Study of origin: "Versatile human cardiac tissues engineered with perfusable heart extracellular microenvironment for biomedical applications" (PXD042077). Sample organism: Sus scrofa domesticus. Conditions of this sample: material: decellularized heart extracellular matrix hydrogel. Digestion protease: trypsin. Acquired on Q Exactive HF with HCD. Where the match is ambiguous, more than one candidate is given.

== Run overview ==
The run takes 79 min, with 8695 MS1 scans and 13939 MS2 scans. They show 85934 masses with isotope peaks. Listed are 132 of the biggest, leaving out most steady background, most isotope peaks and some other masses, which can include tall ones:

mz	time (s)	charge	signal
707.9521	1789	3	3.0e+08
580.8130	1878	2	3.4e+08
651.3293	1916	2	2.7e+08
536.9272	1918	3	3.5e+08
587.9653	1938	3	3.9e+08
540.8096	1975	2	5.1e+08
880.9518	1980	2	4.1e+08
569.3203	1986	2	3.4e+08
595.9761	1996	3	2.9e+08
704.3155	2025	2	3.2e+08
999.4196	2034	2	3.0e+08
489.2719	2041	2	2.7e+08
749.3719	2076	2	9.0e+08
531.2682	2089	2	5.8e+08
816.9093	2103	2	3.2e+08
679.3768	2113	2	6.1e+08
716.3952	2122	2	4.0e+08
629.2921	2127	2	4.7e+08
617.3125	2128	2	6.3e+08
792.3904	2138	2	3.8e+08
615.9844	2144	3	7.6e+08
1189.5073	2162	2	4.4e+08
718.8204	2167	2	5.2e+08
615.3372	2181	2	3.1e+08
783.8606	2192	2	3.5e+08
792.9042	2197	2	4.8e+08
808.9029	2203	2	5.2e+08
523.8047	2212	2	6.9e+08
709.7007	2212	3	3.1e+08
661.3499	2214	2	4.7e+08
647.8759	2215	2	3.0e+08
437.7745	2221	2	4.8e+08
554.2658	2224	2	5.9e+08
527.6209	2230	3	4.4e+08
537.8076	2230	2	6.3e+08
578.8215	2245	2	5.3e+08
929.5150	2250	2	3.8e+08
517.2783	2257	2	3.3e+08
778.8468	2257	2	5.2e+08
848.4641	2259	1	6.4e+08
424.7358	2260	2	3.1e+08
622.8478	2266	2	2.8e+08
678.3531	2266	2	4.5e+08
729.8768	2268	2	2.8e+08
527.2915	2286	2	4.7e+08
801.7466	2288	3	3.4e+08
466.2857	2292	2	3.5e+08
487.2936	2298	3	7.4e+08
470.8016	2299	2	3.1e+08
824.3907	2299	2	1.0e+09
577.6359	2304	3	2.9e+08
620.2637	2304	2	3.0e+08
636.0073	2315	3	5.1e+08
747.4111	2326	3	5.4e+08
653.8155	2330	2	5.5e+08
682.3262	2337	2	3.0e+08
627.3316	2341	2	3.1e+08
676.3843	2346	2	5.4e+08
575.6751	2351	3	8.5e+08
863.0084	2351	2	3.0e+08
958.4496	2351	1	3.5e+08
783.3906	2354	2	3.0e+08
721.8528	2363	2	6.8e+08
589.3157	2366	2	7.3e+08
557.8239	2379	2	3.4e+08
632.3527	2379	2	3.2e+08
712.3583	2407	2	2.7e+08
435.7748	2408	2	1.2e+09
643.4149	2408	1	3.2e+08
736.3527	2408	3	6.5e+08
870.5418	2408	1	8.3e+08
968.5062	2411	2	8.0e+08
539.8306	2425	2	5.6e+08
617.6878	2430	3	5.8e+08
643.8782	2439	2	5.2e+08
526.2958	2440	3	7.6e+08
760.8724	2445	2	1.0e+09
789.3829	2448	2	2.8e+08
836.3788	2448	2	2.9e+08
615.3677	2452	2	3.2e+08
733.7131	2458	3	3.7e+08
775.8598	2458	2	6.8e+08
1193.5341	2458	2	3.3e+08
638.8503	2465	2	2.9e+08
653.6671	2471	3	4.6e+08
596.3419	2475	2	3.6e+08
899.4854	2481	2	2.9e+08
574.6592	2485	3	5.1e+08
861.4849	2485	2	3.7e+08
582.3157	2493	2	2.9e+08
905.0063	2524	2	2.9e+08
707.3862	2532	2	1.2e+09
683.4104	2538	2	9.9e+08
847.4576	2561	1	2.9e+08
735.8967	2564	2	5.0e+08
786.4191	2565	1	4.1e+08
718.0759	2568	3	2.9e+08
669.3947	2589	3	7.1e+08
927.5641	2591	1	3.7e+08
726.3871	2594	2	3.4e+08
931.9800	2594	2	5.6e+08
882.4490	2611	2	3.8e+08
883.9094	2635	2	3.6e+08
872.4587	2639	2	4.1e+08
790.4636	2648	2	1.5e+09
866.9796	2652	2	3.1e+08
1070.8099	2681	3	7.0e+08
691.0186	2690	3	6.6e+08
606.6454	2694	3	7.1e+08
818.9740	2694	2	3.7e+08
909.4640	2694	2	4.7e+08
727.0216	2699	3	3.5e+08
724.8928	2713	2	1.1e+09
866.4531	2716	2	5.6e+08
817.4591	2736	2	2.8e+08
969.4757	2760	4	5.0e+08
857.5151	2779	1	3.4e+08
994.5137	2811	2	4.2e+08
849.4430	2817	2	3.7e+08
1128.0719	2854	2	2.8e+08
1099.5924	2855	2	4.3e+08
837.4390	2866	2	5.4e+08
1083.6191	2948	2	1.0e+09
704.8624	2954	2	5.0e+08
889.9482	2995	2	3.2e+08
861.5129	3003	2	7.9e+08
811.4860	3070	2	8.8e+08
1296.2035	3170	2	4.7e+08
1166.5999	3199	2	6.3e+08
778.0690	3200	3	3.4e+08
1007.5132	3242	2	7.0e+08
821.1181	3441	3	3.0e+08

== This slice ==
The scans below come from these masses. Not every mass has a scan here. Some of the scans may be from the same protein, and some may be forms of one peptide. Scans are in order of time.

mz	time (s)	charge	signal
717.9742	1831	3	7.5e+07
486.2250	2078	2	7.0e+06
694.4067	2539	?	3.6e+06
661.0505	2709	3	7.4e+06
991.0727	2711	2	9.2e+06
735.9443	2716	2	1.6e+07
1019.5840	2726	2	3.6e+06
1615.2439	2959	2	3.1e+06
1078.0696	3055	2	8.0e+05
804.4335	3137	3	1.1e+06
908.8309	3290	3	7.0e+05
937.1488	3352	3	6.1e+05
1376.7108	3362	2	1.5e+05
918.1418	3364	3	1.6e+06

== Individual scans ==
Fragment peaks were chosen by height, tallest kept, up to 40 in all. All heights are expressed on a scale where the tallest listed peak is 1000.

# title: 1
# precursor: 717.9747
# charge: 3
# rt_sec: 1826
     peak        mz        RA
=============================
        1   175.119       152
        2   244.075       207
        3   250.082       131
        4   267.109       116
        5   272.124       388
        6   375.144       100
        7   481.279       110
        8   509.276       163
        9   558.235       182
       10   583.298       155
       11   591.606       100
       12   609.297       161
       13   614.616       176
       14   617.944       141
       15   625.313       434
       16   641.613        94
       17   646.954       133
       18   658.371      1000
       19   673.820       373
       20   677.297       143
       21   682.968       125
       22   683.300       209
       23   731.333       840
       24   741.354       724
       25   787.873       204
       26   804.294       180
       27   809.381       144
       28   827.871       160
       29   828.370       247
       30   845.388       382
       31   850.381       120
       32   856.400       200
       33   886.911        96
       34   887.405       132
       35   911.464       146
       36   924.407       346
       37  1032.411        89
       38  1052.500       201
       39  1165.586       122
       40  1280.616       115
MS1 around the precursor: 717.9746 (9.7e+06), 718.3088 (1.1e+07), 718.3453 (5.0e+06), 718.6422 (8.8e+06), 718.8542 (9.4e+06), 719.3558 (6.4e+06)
Assigned peaks: no assignments
Leading candidate: no reliable match

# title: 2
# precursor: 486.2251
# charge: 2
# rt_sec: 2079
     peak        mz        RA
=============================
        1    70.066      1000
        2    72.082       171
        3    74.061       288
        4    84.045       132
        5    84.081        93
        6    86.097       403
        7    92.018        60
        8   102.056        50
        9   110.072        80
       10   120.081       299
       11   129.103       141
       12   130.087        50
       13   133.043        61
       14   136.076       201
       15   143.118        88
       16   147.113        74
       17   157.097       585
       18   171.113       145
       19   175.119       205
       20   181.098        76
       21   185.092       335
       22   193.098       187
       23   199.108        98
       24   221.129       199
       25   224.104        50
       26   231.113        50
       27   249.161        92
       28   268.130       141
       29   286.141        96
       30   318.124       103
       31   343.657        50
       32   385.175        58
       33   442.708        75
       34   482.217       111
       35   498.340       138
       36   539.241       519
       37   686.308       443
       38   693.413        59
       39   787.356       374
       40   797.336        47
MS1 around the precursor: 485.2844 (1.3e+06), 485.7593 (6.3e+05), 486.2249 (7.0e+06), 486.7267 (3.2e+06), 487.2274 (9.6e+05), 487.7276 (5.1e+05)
Assigned peaks:
- y1, 175.119
- y3, 482.217
- y4, 539.241
- y5, 686.308
- y5 2+, 343.657
- y6, 787.356
- y7 2+, 442.708
- b2, 185.092
- b3, 286.141
- b7, 797.336
- y2-NH3, 318.124
- y6-H2O 2+, 385.175
- b3-H2O, 268.130
- a2, 157.097
- PT-CO internal, 171.113
- PT-H2O internal, 181.098
- PT internal, 199.108
- imm P, 70.066
- imm T, 74.061
- imm F, 120.081
- imm C(cam), 133.043
Leading candidate: SPTFGFC[Carbamidomethyl]R (0.99)
Source protein: Histidine-rich glycoprotein (HRG, A0A481B9A6)

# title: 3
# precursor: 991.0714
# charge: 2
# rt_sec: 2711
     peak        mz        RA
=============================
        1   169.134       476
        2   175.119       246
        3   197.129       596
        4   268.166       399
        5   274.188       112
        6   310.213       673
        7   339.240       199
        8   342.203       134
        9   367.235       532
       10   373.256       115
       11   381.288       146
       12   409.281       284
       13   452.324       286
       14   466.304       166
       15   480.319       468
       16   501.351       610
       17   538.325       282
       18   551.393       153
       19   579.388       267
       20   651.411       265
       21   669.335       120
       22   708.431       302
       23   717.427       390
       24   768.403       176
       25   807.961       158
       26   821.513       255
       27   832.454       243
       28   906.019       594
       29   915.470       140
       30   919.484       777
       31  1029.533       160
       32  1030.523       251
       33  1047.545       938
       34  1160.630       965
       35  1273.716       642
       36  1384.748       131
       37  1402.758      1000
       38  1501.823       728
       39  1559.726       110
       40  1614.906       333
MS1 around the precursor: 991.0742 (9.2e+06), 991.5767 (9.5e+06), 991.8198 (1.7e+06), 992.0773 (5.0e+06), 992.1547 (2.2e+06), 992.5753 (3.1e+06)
Assigned peaks:
- y1, 175.119
- y2, 274.188
- y3, 373.256
- y4, 501.351
- y6, 717.427
- y7, 832.454
- y8, 919.484
- y9, 1047.545
- y10, 1160.630
- y11, 1273.716
- y12, 1402.758
- y13, 1501.823
- y14, 1614.906
- y14 2+, 807.961
- y16 2+, 906.019
- b3, 268.166
- b4, 367.235
- b5, 480.319
- b6, 579.388
- b7, 708.431
- b8, 821.513
- y9-H2O, 1029.533
- y9-NH3, 1030.523
- y12-H2O, 1384.748
- a4, 339.240
- a5, 452.324
- a6, 551.393
- PV-CO internal, 169.134
- PV internal, 197.129
- LPV internal, 310.213
- LVE internal, 342.203
- PVLV internal, 409.281
- PVLVE internal, 538.325
- PVLVEL internal, 651.411
Leading candidate: GLPVLVELLQSDTDKVVR (0.99)
Source protein: ARVCF delta catenin family member (ARVCF, A0A4X1UPB5)

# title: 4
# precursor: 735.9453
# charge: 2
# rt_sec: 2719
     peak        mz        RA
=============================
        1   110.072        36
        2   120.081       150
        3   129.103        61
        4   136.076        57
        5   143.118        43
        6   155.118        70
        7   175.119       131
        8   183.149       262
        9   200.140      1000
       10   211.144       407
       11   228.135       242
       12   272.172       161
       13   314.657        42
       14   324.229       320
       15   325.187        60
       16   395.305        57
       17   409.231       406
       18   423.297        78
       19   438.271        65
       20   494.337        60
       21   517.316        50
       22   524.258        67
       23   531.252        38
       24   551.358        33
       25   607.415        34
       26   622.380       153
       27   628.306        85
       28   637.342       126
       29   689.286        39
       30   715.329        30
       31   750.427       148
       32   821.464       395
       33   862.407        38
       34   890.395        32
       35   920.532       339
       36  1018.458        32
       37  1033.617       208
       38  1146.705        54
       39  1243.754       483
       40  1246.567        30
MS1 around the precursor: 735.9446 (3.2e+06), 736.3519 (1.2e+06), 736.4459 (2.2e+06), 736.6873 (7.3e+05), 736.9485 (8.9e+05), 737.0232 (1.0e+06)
Assigned peaks:
- y1, 175.119
- y2, 272.172
- y3, 409.231
- y4, 524.258
- y5, 637.342
- y6, 750.427
- y7, 821.464
- y8, 920.532
- y9, 1033.617
- y9 2+, 517.316
- y10, 1146.705
- y11, 1243.754
- y11 2+, 622.380
- b2, 228.135
- b3, 325.187
- b4, 438.271
- b5, 551.358
- a2, 200.140
- LP-CO internal, 183.149
- LP internal, 211.144
- LPL internal, 324.229
- PLLV internal, 423.297
- PLLVA internal, 494.337
- PLLVAL internal, 607.415
- imm H, 110.072
Leading candidate: [Carbamidomethyl]-GLPLLVALLDHPR (0.65)
Source protein: ARVCF delta catenin family member (ARVCF, A0A4X1UPB5), if the peptide is right

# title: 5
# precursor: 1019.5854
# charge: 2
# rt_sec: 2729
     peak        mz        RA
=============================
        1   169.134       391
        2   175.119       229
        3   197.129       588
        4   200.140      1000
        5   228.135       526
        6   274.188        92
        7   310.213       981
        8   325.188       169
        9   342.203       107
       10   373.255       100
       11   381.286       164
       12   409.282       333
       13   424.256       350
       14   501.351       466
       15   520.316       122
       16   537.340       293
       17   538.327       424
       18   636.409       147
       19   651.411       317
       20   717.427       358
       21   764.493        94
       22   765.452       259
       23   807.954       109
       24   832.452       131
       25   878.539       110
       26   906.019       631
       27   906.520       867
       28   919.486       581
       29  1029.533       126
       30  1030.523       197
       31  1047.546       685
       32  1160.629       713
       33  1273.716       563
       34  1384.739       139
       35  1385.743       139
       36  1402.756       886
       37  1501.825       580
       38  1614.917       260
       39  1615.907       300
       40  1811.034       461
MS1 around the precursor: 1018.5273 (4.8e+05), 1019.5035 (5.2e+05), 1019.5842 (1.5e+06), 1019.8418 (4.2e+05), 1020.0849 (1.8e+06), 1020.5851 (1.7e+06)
Relative to scan 3, this peptide measures about 57.03 Da heavier. The peaks in common include scan 3's y9, y10, y11, y12, y13, y14, y14 2+ and y16 2+. Shifted by that mass: that scan's b3 to 325.188, b4 to 424.256, b5 to 537.340, b6 to 636.409, b7 to 765.452.
Assigned peaks:
- y1, 175.119
- y2, 274.188
- y3, 373.255
- y4, 501.351
- y6, 717.427
- y7, 832.452
- y8, 919.486
- y9, 1047.546
- y10, 1160.629
- y11, 1273.716
- y12, 1402.756
- y13, 1501.825
- y14, 1614.917
- y14 2+, 807.954
- y16, 1811.034
- y16 2+, 906.019
- b2, 228.135
- b3, 325.188
- b4, 424.256
- b5, 537.340
- b6, 636.409
- b7, 765.452
- b8, 878.539
- y9-H2O, 1029.533
- y9-NH3, 1030.523
- y12-H2O, 1384.739
- a2, 200.140
- PV-CO internal, 169.134
- PV internal, 197.129
- LPV internal, 310.213
- LVE internal, 342.203
- PVLV internal, 409.282
- PVLVE internal, 538.327
- PVLVEL internal, 651.411
- y16 2+ isotope, 906.520
- y12-H2O isotope, 1385.743
Leading candidate: [Carbamidomethyl]-GLPVLVELLQSDTDKVVR (0.70)
Source protein: ARVCF delta catenin family member (ARVCF, A0A4X1UPB5), if the peptide is right

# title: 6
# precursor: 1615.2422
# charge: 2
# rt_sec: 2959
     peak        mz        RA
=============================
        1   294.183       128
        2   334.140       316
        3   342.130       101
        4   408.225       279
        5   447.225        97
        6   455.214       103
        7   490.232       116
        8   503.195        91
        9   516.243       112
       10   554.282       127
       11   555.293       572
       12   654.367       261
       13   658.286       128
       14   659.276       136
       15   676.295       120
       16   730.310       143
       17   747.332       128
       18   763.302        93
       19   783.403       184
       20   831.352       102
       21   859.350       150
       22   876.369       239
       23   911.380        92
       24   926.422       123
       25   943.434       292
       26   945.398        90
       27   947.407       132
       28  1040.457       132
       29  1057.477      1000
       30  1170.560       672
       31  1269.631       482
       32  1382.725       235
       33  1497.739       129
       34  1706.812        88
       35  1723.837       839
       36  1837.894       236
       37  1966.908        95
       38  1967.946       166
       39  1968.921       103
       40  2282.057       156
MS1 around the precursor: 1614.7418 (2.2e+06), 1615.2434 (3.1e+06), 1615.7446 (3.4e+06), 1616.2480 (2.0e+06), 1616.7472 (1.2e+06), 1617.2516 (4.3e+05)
Assigned peaks:
- y2, 294.183
- y3, 408.225
- y4, 555.293
- y5, 654.367
- y6, 783.403
- y7, 943.434
- y8, 1057.477
- y9, 1170.560
- y10, 1269.631
- y11, 1382.725
- y12, 1497.739
- y14, 1723.837
- y15, 1837.894
- y16, 1966.908
- y19, 2282.057
- b3, 334.140
- b4, 447.225
- b6, 676.295
- b7, 747.332
- b8, 876.369
- b9, 947.407
- y8-NH3, 1040.457
- y14-NH3, 1706.812
- b6-H2O, 658.286
- b6-NH3, 659.276
- b7-NH3, 730.310
- b8-NH3, 859.350
- PED internal, 342.130
- PEDI internal, 455.214
- DFIN internal, 490.232
- NC[Carbamidomethyl]EV internal, 503.195
- PEDIV internal, 554.282
Leading candidate: ADFINDAEASDLENPEDIVINC[Carbamidomethyl]EVFNFK at M+1 (0.99)
Source protein: Histidine-rich glycoprotein (HRG, A0A481B9A6)

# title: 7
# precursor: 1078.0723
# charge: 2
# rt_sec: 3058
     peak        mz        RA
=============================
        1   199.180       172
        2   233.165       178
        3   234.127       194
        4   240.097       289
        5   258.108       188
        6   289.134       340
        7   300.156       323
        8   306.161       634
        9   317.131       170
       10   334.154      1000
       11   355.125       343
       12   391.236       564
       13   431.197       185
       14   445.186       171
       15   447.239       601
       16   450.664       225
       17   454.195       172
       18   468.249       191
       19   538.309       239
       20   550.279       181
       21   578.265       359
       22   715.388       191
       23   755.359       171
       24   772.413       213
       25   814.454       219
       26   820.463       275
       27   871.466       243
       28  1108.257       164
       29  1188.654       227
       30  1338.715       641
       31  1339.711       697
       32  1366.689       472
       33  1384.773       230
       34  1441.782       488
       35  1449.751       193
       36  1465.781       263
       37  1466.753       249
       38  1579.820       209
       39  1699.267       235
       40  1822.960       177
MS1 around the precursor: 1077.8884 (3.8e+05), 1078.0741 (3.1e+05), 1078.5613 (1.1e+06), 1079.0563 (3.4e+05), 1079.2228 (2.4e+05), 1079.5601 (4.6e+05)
Assigned peaks:
- y3, 391.236
- y4, 538.309
- y6, 772.413
- y7, 871.466
- y11, 1338.715
- y12, 1466.753
- b2, 334.154
- b3, 447.239
- y12-NH3, 1449.751
- b11-NH3, 1366.689
- a2, 306.161
- EQ-H2O internal, 240.097
- EQ internal, 258.108
- LEQP internal, 468.249
- y11 isotope, 1339.711
Leading candidate: WFLLEQPEIQVAYFPFK (0.99)
Source protein: Serpin family F member 2 (SERPINF2, A0A4X1U3Z8)

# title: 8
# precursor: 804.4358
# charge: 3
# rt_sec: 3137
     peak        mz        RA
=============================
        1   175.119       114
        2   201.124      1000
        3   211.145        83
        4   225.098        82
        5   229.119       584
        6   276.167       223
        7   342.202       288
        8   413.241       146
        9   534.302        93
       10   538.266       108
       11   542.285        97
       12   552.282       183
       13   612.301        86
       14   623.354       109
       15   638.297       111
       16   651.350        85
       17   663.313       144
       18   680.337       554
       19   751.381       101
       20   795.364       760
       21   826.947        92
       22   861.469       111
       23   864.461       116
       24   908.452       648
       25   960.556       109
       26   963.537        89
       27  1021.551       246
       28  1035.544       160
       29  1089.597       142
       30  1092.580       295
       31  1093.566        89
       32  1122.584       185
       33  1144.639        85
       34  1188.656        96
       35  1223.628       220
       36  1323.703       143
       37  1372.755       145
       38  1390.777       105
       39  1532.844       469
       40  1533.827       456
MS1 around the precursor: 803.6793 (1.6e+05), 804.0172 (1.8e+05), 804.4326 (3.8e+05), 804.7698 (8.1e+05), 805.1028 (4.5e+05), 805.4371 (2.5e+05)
Assigned peaks:
- y1, 175.119
- y2, 276.167
- y4, 552.282
- y5, 680.337
- y6, 795.364
- y7, 908.452
- y9, 1122.584
- y10, 1223.628
- y13, 1532.844
- y18 2+, 1035.544
- b2, 229.119
- b3, 342.202
- b4, 413.241
- b5, 542.285
- b10, 1089.597
- b11, 1188.656
- b13, 1390.777
- y5-NH3, 663.313
- y14-NH3 2+, 826.947
- b13-H2O, 1372.755
- a2, 201.124
- PL internal, 211.145
- SH internal, 225.098
Leading candidate: DILAELSHPLVTTLLDQFETR (0.99)
Source protein: Obscurin (OBSCN, A0A8W4FR76)

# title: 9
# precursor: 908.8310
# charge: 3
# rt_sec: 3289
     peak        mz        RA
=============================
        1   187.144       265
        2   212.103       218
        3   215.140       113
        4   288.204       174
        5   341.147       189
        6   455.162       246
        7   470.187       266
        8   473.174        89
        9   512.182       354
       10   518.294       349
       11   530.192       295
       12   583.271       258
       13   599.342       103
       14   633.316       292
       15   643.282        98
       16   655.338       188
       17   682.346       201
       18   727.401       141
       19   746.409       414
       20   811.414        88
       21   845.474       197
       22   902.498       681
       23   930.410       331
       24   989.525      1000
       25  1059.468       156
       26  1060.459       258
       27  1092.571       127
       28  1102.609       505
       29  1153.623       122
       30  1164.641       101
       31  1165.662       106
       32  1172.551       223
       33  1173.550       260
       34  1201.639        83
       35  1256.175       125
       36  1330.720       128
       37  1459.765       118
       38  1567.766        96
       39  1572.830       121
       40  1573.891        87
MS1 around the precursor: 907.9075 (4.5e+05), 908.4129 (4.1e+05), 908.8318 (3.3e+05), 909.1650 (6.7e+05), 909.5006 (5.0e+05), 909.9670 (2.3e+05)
Assigned peaks:
- y2, 288.204
- y4, 518.294
- y5, 633.316
- y6, 746.409
- y7, 845.474
- y8, 902.498
- y9, 989.525
- y10, 1102.609
- y12, 1330.720
- y13, 1459.765
- y14, 1572.830
- b2, 215.140
- a2, 187.144
- PN internal, 212.103
- PNE internal, 341.147
- PNEE internal, 470.187
- PNEEI internal, 583.271
- PNEEIV internal, 682.346
Leading candidate: TLPNEEIVQKIEEVLSGVLDTELR (0.99)
Source protein: SON DNA binding protein (SON, A0A0B8RZ40)

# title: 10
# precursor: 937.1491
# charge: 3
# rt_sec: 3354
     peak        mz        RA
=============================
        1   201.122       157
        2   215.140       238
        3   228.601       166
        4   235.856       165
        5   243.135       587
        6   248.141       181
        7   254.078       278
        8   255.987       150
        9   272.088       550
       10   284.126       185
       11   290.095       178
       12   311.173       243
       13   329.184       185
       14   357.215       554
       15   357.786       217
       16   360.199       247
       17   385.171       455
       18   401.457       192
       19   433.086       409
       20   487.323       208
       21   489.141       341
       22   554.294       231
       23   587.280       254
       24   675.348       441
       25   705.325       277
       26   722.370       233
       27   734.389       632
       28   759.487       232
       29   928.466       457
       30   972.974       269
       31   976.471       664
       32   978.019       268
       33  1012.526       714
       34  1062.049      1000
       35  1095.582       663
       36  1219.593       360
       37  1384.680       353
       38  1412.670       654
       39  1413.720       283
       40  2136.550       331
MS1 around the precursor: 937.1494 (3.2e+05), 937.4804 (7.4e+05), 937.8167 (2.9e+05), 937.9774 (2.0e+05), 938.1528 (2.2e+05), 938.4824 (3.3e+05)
Assigned peaks:
- y3, 360.199
- y6, 675.348
- y9, 976.471
- y12, 1412.670
- y18 2+, 1012.526
- b2, 243.135
- a2, 215.140
- LNT-H2O internal, 311.173
- LNT internal, 329.184
Leading candidate: LEEDTVVAVLNTIH[Carbamidomethyl]EIVSDSLDNAR (0.35)
Source protein: ARVCF delta catenin family member (ARVCF, A0A4X1UPB5), if the peptide is right

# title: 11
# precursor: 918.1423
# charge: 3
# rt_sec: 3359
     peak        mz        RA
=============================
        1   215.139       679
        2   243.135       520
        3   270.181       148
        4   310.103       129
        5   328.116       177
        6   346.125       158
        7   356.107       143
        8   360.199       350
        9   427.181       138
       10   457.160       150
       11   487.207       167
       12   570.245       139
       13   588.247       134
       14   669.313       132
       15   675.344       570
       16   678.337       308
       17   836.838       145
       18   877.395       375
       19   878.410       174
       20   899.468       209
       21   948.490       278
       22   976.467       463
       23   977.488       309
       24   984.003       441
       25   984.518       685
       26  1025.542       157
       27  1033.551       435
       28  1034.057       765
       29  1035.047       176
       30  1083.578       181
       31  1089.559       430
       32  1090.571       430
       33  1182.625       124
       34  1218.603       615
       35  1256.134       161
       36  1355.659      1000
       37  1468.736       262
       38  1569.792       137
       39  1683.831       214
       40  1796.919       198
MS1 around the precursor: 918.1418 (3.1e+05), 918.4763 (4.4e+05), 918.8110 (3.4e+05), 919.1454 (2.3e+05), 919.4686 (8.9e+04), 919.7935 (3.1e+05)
Assigned peaks:
- y3, 360.199
- y6, 675.344
- y8, 877.395
- y9, 976.467
- y10, 1089.559
- y11, 1218.603
- y12, 1355.659
- y12 2+, 678.337
- y13, 1468.736
- y14, 1569.792
- y15, 1683.831
- y16, 1796.919
- y17 2+, 948.490
- y18 2+, 984.003
- y19 2+, 1033.551
- b2, 243.135
- b4, 487.207
- b5, 588.247
- y22-NH3 2+, 1182.625
- b5-H2O, 570.245
- b6-H2O, 669.313
- a2, 215.139
- VVA internal, 270.181
- EDT-H2O internal, 328.116
- EDT internal, 346.125
- y19 2+ isotope, 1034.057
- y10 isotope, 1090.571
Leading candidate: LEEDTVVAVLNTIHEIVSDSLDNAR (0.99)
Source protein: ARVCF delta catenin family member (ARVCF, A0A4X1UPB5)

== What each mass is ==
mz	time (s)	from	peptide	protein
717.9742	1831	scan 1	not assigned	-
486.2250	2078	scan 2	SPTFGFC[Carbamidomethyl]R	HRG
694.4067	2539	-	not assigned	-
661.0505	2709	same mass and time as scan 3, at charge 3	GLPVLVELLQSDTDKVVR	ARVCF
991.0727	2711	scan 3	GLPVLVELLQSDTDKVVR	ARVCF
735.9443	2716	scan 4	[Carbamidomethyl]-GLPLLVALLDHPR (uncertain)	ARVCF, if the peptide is right
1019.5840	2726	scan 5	[Carbamidomethyl]-GLPVLVELLQSDTDKVVR (uncertain)	ARVCF, if the peptide is right
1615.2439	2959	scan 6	ADFINDAEASDLENPEDIVINC[Carbamidomethyl]EVFNFK at M+1	HRG
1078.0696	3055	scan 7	WFLLEQPEIQVAYFPFK	SERPINF2
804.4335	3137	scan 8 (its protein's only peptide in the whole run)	DILAELSHPLVTTLLDQFETR	OBSCN (rests on one peptide)
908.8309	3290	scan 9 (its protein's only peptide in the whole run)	TLPNEEIVQKIEEVLSGVLDTELR	SON (rests on one peptide)
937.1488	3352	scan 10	LEEDTVVAVLNTIH[Carbamidomethyl]EIVSDSLDNAR (only a guess)	ARVCF, if the peptide is right
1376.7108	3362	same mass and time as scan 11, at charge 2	LEEDTVVAVLNTIHEIVSDSLDNAR	ARVCF
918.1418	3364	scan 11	LEEDTVVAVLNTIHEIVSDSLDNAR	ARVCF

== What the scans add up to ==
- Scans 2 and 6: 2 peptides of Histidine-rich glycoprotein (HRG, A0A481B9A6). These scans cover residues 212-247 of its 553 residues.
- Scans 3 and 11: 2 peptides of ARVCF delta catenin family member (ARVCF, A0A4X1UPB5). These scans cover residues 708-725 and 769-793 of its 961 residues. Scans 4, 5 and 10 may belong here too.